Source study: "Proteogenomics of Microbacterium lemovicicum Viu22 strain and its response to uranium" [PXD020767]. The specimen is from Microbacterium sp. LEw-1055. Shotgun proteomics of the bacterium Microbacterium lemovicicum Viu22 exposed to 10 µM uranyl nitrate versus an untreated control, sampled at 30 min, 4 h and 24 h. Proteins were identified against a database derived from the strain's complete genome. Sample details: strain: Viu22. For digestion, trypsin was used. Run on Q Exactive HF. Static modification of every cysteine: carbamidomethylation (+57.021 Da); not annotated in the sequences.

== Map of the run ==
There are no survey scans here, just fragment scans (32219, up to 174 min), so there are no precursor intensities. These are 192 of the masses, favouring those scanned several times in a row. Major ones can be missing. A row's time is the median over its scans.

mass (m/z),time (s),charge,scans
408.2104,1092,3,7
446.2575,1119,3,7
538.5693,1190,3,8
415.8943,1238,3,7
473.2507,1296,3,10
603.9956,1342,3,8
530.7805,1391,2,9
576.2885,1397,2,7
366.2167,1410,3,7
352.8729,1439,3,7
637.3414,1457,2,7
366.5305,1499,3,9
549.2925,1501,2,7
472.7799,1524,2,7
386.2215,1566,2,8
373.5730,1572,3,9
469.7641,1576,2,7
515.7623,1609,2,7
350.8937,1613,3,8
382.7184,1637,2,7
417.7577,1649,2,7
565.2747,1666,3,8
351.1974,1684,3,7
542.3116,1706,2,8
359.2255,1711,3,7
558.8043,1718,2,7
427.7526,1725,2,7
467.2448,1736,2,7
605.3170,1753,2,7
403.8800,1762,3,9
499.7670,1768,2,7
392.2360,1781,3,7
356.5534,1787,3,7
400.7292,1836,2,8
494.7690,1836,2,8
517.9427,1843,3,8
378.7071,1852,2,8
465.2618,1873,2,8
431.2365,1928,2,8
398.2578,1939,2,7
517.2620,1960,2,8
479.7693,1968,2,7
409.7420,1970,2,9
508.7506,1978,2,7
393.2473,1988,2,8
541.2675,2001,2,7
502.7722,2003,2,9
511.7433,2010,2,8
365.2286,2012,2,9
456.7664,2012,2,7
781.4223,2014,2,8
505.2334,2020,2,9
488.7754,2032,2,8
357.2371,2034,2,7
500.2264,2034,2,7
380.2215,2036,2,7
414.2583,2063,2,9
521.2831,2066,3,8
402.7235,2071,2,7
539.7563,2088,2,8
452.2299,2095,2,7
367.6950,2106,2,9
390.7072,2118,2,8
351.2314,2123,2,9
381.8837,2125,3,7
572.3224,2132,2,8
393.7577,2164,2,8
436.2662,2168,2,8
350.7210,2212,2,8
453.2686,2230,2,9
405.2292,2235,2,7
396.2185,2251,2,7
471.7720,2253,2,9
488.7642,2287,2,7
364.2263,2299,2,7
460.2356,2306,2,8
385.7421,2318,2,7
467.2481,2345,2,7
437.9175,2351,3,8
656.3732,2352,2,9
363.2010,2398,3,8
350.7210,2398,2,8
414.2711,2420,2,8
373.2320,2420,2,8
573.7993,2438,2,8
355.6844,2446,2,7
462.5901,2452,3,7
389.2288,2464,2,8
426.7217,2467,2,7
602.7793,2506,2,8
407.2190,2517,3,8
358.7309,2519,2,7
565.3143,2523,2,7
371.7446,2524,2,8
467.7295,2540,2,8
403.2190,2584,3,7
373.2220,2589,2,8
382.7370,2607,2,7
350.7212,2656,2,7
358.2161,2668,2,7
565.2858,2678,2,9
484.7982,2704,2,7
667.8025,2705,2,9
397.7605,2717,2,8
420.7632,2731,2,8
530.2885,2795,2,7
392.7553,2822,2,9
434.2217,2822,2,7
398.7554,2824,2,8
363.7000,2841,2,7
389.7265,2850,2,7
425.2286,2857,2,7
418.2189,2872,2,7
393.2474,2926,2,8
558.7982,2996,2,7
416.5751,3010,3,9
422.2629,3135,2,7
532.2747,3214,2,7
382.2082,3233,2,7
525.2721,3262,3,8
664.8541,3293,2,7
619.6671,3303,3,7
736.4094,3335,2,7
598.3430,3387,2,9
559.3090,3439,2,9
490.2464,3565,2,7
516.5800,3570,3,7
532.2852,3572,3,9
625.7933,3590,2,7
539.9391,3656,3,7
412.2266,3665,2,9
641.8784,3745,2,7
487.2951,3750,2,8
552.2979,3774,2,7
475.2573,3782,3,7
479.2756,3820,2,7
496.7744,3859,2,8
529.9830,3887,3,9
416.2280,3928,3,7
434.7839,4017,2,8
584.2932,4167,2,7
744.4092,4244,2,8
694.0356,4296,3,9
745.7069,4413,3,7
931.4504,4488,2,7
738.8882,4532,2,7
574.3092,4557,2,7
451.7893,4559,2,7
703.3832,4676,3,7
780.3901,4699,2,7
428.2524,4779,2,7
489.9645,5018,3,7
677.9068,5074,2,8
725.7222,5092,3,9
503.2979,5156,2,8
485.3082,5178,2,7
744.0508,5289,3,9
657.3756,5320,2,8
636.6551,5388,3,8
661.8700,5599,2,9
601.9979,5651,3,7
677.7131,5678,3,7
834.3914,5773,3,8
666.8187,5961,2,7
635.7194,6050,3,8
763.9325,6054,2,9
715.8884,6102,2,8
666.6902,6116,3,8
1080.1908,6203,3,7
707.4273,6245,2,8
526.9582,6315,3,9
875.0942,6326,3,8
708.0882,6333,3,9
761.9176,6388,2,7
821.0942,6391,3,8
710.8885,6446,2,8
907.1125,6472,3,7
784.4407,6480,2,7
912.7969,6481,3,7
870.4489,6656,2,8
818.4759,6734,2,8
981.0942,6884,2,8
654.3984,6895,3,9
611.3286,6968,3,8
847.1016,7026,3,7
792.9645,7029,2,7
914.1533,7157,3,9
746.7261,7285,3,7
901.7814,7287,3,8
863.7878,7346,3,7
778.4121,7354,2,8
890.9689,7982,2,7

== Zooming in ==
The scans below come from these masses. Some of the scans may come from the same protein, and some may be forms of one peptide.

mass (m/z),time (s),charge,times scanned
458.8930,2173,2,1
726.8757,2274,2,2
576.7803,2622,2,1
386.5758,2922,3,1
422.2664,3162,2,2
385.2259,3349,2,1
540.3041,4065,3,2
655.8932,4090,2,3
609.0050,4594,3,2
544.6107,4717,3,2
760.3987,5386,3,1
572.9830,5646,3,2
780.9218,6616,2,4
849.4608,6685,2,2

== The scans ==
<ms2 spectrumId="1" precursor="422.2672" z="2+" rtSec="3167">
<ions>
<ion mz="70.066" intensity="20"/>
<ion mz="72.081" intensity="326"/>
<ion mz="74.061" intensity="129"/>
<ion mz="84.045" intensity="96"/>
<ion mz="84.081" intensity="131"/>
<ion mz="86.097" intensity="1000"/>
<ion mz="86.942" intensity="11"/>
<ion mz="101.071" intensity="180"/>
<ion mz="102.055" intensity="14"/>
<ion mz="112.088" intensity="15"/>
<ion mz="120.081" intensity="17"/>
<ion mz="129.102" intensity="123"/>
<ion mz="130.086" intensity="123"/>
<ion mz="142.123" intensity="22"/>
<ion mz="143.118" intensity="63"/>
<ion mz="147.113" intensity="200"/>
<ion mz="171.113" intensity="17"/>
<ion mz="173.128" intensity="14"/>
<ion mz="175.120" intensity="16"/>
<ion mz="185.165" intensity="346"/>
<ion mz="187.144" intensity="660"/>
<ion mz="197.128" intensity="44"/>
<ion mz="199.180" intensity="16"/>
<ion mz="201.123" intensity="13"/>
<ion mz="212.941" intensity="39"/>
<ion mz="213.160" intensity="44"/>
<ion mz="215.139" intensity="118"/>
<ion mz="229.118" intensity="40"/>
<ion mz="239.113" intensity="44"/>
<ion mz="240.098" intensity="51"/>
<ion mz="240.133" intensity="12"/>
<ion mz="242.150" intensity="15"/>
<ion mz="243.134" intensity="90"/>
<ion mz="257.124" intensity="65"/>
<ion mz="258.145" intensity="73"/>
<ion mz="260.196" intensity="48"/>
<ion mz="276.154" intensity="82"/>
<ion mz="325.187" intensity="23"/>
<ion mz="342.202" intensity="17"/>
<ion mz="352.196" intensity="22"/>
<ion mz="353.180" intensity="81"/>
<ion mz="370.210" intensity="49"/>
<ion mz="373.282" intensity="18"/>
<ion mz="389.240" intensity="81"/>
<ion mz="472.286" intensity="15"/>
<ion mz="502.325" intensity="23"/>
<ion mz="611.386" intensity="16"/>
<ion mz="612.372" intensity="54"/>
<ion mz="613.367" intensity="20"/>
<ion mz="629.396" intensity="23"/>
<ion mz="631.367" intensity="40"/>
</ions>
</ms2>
Fragment annotation: 147.113: y1 +K; 260.196: y2 +L; 373.282: y3 +L; 629.396: y5 +QQ; 215.139: b2 +TL; 129.102: y1-H2O; 130.086: y1-NH3; 612.372: y5-NH3; 197.128: b2-H2O; 325.187: b3-H2O; 74.061: a1; 187.144: a2; 242.150: LQ internal; 257.124: QQ internal; 370.210: LQQ internal; 84.045: Imm-Q-NH3; 84.081: Imm-K-NH3; 86.097: Imm-L/I; 101.071: Imm-Q
Ranked matches: {"TLQQLLK": 0.95}
Source protein: Transcription elongation factor GreA (greA, A0A147F4D5, Microbacterium testaceum)
Looks chimeric with: LVEILEK (2+, m/z 422.26): 213.160: b2; 276.154: y2; 342.202: b3; 389.240: y3; 502.325: y4; 631.367: y5

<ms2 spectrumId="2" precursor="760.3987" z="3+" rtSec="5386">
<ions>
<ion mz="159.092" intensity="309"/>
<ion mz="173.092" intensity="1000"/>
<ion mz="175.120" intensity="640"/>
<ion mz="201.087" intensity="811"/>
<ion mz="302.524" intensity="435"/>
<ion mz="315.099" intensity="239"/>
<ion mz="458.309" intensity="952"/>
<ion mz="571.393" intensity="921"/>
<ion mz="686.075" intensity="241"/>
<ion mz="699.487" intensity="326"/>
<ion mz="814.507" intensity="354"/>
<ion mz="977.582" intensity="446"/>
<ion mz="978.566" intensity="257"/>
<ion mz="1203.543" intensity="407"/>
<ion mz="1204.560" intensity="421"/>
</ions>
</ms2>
Fragment annotation: 175.120: y1 +R; 458.309: y4 +GLL; 571.393: y5 +I; 699.487: y6 +K; 814.507: y7 +D; 977.582: y8 +Y; 201.087: b2 +AE; 1203.543: b11; 173.092: a2
Ranked matches: {"AEETADRTLTDVYDKIGLLR": 0.90}

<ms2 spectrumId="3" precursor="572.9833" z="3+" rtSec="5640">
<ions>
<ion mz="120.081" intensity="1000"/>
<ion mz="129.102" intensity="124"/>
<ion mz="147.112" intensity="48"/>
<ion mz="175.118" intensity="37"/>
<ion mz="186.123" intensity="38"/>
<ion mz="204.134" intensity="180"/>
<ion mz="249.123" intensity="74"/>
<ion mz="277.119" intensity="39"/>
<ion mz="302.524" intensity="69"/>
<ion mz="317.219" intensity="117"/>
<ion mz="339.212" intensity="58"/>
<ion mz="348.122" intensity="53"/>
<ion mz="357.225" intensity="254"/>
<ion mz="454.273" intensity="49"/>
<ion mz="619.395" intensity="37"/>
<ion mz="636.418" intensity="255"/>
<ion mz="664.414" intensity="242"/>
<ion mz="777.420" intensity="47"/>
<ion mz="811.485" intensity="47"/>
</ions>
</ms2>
Fragment annotation: 147.112: y1 +K; 204.134: y2 +G; 317.219: y3 +L; 777.420: y7; 357.225: b3 +RIS; 454.273: b4 +P; 664.414: b6 +PL; 811.485: b7 +F; 129.102: y1-H2O; 186.123: y2-H2O; 339.212: b3-H2O; 636.418: a6; 249.123: FE-CO internal; 277.119: FE internal; 348.122: ESM internal; 120.081: Imm-F
Ranked matches: {"RISPPLFESMELLGK": 0.99}
Source protein: Glutamate--tRNA ligase (gltX, A0A4Y3QLQ6, Microbacterium testaceum)

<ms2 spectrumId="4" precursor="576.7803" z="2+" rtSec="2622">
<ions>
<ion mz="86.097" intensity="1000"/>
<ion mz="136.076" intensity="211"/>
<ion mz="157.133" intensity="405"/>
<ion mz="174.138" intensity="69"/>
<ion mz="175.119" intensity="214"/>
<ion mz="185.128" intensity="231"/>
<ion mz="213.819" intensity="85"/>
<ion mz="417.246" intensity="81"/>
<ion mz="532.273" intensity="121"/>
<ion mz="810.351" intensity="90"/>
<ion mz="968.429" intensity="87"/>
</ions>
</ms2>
Fragment annotation: 175.119: y1 +R; 417.246: y3 +IE; 532.273: y4 +D; 968.429: y8; 185.128: b2 +LA; 157.133: a2; 86.097: Imm-L/I; 136.076: Imm-Y
Ranked matches: {"LASAYDDIER": 0.99}

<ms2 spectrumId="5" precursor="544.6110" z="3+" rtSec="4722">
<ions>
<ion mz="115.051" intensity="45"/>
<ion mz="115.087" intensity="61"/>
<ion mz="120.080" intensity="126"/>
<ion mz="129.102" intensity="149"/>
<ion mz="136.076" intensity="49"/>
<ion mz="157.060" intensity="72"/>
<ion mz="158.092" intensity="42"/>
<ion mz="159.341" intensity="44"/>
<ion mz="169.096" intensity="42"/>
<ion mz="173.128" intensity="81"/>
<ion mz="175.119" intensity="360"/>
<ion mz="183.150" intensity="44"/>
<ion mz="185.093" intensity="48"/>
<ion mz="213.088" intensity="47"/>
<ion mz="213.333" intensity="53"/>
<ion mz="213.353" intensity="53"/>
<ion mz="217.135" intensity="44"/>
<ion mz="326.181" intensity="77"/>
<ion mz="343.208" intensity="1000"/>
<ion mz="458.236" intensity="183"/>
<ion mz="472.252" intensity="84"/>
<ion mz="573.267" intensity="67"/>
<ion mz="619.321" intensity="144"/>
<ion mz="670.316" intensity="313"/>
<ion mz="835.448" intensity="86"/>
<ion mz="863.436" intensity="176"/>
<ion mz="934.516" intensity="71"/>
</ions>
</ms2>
Fragment annotation: 175.119: y1 +R; 343.208: y3 +PA; 458.236: y4 +D; 573.267: y5 +D; 670.316: y6 +P; 472.252: b4; 619.321: b5 +F; 863.436: b7 +PF; 158.092: y1-NH3; 326.181: y3-NH3; 173.128: a2; 835.448: a7; 169.096: PA internal; 185.093: PD-CO internal; 213.088: PD internal; 120.080: Imm-F
Ranked matches: {"SLDRFPFVPDDPAR": 0.99}

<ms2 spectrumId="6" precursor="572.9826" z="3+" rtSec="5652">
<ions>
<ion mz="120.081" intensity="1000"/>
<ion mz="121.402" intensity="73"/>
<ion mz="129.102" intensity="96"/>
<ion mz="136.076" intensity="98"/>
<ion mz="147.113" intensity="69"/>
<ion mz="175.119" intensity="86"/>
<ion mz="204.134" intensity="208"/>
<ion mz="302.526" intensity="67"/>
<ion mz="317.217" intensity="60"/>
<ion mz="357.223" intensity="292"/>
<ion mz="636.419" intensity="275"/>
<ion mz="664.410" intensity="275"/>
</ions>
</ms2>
The same precursor as scan 3 and at about the same time. Shared peaks include scan 3's b3, b6, y1, y2 and y3.
Fragment annotation: 147.113: y1 +K; 204.134: y2 +G; 317.217: y3 +L; 357.223: b3 +RIS; 664.410: b6 +PPL; 129.102: y1-H2O; 636.419: a6; 120.081: Imm-F
Ranked matches: {"RISPPLFESMELLGK": 0.90}
Source protein: Glutamate--tRNA ligase (gltX, A0A4Y3QLQ6, Microbacterium testaceum)

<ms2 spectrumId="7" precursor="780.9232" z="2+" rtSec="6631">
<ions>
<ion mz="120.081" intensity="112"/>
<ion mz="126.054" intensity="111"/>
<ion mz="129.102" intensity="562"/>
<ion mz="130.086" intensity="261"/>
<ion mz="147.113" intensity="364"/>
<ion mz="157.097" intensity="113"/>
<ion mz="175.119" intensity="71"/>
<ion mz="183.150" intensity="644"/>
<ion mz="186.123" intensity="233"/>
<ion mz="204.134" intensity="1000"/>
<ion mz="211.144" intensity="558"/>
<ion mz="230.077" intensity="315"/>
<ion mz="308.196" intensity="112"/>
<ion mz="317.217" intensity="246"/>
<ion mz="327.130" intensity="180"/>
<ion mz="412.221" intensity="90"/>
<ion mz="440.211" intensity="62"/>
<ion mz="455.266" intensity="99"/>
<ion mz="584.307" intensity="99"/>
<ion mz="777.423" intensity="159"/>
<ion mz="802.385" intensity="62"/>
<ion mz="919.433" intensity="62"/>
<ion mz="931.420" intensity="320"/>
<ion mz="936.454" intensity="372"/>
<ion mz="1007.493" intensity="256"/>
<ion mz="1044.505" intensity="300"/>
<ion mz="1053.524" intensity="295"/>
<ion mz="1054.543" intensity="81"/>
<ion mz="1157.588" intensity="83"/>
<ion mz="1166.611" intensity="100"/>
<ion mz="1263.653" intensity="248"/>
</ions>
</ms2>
Against scan 6, this peptide measures about 156.09 Da lighter. Recurring here: that scan's y1, y2 and y3.
Fragment annotation: 147.113: y1 +K; 204.134: y2 +G; 317.217: y3 +L; 777.423: y7; 1053.524: y9 +FE; 1166.611: y10 +L; 1263.653: y11 +P; 129.102: y1-H2O; 130.086: y1-NH3; 186.123: y2-H2O; 308.196: PPL internal; 455.266: PPLF internal; 584.307: PPLFE internal; 120.081: Imm-F
Ranked matches: {"ISPPLFESMELLGK": 0.99}
Source protein: Glutamate--tRNA ligase (gltX, A0A4Y3QLQ6, Microbacterium testaceum)

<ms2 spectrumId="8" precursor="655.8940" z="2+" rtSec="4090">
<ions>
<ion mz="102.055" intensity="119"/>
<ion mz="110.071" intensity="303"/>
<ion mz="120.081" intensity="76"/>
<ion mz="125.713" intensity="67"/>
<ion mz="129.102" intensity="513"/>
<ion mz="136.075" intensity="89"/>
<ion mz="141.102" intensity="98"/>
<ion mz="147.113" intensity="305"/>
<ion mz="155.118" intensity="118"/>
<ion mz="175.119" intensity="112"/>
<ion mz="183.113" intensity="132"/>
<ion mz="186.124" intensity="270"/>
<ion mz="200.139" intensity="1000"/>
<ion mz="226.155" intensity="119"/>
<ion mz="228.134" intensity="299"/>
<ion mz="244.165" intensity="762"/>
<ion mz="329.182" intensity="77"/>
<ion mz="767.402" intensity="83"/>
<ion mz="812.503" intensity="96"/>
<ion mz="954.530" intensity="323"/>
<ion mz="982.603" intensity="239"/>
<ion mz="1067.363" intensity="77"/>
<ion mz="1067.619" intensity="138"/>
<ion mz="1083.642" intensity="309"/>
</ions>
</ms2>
Fragment annotation: 147.113: y1 +K; 244.165: y2 +P; 812.503: y7; 982.603: y9 +AV; 1083.642: y10 +T; 228.134: b2 +NL; 329.182: b3 +T; 954.530: b9; 1067.619: b10 +L; 129.102: y1-H2O; 226.155: y2-H2O; 200.139: a2; 102.055: Imm-E
Ranked matches: {"NLTAVLRGELPK": 0.99}

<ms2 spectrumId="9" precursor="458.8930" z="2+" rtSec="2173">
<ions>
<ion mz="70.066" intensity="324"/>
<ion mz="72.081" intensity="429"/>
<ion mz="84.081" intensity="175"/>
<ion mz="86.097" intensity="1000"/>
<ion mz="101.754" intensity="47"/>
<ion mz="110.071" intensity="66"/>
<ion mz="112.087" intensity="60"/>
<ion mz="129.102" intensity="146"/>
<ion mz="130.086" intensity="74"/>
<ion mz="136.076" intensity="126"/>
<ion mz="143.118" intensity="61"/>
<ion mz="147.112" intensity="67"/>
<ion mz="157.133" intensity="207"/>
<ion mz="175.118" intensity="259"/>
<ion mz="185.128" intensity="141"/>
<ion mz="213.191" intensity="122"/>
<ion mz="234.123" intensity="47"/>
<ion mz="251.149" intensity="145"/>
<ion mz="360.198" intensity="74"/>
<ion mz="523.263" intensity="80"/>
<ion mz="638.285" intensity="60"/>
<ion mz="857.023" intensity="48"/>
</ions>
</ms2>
Fragment annotation: no ion series assigned
Ranked matches: no confident match

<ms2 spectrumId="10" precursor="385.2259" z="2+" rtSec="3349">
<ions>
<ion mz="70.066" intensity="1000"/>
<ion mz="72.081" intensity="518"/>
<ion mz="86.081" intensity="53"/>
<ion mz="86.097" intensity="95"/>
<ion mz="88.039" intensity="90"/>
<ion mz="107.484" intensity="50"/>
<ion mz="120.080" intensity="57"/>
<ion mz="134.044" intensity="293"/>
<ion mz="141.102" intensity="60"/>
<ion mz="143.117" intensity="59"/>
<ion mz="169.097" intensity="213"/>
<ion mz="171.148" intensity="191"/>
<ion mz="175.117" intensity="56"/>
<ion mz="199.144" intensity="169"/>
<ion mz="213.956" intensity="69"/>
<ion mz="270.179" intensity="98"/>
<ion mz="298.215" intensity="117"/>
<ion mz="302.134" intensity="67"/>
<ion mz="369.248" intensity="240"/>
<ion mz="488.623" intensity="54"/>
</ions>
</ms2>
Fragment annotation: 134.044: y1 +D; 302.134: y3 +PA; 199.144: b2 +VV; 298.215: b3 +V; 369.248: b4 +A; 171.148: a2; 141.102: PA-CO internal; 169.097: PA internal; 270.179: VVA internal; 70.066: Imm-P; 72.081: Imm-V; 88.039: Imm-D
Ranked matches: {"VVVAVPAD": 0.99}

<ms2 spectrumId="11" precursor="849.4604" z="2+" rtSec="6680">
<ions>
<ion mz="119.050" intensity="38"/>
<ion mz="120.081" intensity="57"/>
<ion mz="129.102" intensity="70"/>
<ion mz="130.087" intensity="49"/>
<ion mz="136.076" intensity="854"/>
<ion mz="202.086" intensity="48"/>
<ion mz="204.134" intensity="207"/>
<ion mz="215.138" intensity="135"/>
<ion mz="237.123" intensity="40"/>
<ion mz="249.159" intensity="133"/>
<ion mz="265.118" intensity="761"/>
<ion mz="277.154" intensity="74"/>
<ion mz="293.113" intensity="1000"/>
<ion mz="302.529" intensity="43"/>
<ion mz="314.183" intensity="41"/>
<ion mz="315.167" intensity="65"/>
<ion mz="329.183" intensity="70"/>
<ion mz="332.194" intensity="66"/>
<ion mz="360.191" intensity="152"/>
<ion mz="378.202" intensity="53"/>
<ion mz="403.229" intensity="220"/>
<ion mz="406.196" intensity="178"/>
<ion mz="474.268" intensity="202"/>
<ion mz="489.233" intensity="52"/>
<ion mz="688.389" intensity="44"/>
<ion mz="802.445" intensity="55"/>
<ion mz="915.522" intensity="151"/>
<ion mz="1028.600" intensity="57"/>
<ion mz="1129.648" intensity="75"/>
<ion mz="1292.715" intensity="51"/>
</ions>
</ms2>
Fragment annotation: 204.134: y2 +GK; 332.194: y3 +Q; 403.229: y4 +A; 474.268: y5 +A; 688.389: y7 +TL; 802.445: y8 +N; 915.522: y9 +I; 1028.600: y10 +I; 1129.648: y11 +T; 1292.715: y12 +Y; 293.113: b2 +YE; 406.196: b3 +I; 129.102: y1-H2O; 130.087: y1-NH3; 314.183: y3-H2O; 315.167: y3-NH3; 265.118: a2; 378.202: a3; 215.138: TI internal; 249.159: IY-CO internal; 277.154: IY internal; 329.183: INT internal; 136.076: Imm-Y
Ranked matches: {"YEIYTIINTLAAQGK": 0.99}

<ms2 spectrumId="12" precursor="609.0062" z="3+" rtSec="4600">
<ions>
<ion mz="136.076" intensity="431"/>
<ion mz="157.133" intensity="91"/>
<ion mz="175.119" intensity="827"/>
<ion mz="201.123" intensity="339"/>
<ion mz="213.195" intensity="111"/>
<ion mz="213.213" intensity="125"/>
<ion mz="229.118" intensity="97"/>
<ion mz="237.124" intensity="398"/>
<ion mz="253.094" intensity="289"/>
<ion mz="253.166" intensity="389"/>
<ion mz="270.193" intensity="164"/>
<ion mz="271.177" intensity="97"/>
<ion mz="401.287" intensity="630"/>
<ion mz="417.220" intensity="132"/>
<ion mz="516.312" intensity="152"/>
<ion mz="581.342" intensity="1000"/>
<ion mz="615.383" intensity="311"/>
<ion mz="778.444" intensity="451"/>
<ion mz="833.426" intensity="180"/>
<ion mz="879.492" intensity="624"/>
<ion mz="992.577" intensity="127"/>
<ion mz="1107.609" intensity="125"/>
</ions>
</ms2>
Fragment annotation: 175.119: y1 +R; 401.287: y3 +LI; 516.312: y4 +D; 615.383: y5 +V; 778.444: y6 +Y; 879.492: y7 +T; 992.577: y8 +L; 1107.609: y9 +D; 270.193: b2 +LR; 581.342: b5 +VPD; 833.426: b7 +HD; 417.220: b7++; 271.177: y2-NH3; 253.166: b2-NH3; 201.123: DL-CO internal; 229.118: DL internal; 253.094: DH internal; 136.076: Imm-Y
Ranked matches: {"LRVPDHDLTYVDLIR": 0.99}
Source protein: a variant or close relative of Glutamate--tRNA ligase (gltX, A0A4Y3QLQ6, Microbacterium testaceum)

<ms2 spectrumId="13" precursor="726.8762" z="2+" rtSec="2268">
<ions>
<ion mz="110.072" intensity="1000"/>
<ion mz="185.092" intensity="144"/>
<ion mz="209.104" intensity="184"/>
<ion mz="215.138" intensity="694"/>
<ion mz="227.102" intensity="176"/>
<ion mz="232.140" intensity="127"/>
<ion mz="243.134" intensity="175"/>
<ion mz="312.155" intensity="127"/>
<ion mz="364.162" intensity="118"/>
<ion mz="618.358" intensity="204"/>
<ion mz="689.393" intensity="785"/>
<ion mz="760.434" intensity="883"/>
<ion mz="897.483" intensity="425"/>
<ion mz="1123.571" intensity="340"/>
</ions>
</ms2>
Fragment annotation: 232.140: y2 +GR; 618.358: y6; 689.393: y7 +A; 760.434: y8 +A; 897.483: y9 +H; 1123.571: y11 +PE; 243.134: b2 +EL; 312.155: b3-H2O; 215.138: a2; 185.092: SP internal; 209.104: HA internal; 227.102: PE internal; 364.162: PEH internal; 110.072: Imm-H
Ranked matches: {"ELSPEHAATLTAGR": 0.99}

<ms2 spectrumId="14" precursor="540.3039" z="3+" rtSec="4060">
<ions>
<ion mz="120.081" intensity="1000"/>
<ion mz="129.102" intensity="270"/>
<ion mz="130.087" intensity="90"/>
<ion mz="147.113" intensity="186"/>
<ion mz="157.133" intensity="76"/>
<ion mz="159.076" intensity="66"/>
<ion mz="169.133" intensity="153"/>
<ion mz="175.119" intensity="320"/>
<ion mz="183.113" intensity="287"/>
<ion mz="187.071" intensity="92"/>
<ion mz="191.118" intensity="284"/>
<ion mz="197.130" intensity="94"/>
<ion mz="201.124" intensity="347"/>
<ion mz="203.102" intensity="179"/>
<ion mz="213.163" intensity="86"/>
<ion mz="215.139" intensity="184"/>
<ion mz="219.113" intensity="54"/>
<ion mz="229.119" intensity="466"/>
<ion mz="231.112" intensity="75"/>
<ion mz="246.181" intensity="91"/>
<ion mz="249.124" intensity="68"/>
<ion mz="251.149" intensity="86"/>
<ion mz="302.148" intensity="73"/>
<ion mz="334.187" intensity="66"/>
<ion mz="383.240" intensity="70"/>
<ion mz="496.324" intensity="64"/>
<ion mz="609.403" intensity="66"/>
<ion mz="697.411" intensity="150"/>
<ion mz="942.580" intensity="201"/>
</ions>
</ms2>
Fragment annotation: 147.113: y1 +K; 246.181: y2 +V; 383.240: y3 +H; 496.324: y4 +L; 609.403: y5 +I; 942.580: y8 +PVH; 229.119: b2 +LD; 129.102: y1-H2O; 130.087: y1-NH3; 201.124: a2; 159.076: DA-CO internal; 169.133: PV-CO internal; 187.071: DA internal; 191.118: AF-CO internal; 197.130: PV internal; 219.113: AF internal; 231.112: FT-H2O internal; 249.124: FT internal; 251.149: HI internal; 334.187: PVH internal; 697.411: PVHILH internal; 120.081: Imm-F
Ranked matches: {"LDAFTEPVHILHVK": 0.99}

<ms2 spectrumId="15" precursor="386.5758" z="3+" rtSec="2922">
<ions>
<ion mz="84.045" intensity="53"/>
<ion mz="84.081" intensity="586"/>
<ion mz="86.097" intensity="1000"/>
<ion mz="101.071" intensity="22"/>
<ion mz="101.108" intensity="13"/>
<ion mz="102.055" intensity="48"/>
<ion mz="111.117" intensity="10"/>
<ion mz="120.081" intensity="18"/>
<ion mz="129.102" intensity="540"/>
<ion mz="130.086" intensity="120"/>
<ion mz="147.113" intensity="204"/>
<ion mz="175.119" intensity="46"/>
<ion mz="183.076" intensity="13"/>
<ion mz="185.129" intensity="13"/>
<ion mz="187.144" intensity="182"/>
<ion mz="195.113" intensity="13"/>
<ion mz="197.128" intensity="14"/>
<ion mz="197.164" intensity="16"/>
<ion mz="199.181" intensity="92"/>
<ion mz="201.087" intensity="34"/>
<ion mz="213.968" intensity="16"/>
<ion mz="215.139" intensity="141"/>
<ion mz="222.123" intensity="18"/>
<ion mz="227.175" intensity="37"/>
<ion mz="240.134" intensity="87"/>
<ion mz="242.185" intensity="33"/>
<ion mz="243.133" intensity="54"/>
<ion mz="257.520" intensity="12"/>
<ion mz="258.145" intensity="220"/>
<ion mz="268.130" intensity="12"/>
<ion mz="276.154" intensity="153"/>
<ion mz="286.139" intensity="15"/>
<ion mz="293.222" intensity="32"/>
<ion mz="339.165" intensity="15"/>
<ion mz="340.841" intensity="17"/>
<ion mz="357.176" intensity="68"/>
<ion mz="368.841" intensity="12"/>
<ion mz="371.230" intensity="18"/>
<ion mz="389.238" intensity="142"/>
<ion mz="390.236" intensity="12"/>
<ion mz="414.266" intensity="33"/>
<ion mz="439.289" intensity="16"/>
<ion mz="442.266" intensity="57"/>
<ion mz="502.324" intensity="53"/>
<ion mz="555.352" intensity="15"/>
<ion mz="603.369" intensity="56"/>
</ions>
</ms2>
Fragment annotation: 147.113: y1 +K; 276.154: y2 +E; 389.238: y3 +I; 502.324: y4 +L; 603.369: y5 +T; 242.185: b2 +LK; 371.230: b3 +E; 442.266: b4 +A; 555.352: b5 +I; 129.102: y1-H2O; 130.086: y1-NH3; 258.145: y2-H2O; 183.076: EA-H2O internal; 185.129: AI internal; 187.144: IT-CO internal; 197.128: IT-H2O internal; 199.181: LI-CO internal; 201.087: EA internal; 215.139: IT internal; 227.175: LI internal; 243.133: IE internal; 84.045: Imm-E-H2O; 84.081: Imm-K-NH3; 86.097: Imm-L/I; 101.108: Imm-K; 102.055: Imm-E
Ranked matches: {"LKEAITLIEK": 0.99}

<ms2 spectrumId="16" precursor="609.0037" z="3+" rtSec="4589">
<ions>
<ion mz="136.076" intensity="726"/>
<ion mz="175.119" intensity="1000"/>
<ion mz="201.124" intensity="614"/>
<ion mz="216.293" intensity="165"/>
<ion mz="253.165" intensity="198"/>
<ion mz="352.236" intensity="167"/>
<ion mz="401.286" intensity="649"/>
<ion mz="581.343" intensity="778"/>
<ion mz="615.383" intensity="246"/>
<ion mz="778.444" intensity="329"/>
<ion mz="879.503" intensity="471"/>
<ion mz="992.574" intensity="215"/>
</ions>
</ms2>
The same precursor as scan 12 and at about the same time. Shared peaks include scan 12's b5, y1, y3, y5, y6, y7 and y8.
Fragment annotation: 175.119: y1 +R; 401.286: y3 +LI; 615.383: y5 +VD; 778.444: y6 +Y; 879.503: y7 +T; 992.574: y8 +L; 581.343: b5; 253.165: b2-NH3; 352.236: b3-NH3; 136.076: Imm-Y
Ranked matches: {"LRVPDHDLTYVDLIR": 0.99}
Source protein: a variant or close relative of Glutamate--tRNA ligase (gltX, A0A4Y3QLQ6, Microbacterium testaceum)

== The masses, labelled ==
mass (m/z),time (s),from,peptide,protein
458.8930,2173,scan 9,no label,-
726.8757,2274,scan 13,ELSPEHAATLTAGR,-
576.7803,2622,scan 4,LASAYDDIER,-
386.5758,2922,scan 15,LKEAITLIEK,-
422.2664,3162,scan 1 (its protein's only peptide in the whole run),TLQQLLK,greA (rests on one peptide)
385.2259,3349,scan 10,VVVAVPAD,-
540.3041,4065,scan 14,LDAFTEPVHILHVK,-
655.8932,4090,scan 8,NLTAVLRGELPK,-
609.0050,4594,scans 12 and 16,LRVPDHDLTYVDLIR,a variant or close relative of gltX
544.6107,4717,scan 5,SLDRFPFVPDDPAR,-
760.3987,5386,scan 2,AEETADRTLTDVYDKIGLLR,-
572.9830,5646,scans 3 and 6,RISPPLFESMELLGK,gltX
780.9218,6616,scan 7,ISPPLFESMELLGK,gltX
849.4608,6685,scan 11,YEIYTIINTLAAQGK,-

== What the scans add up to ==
- Scans 3, 6, 7, 12 and 16: 3 peptides of Glutamate--tRNA ligase (gltX, A0A4Y3QLQ6, Microbacterium testaceum) or of its close relatives.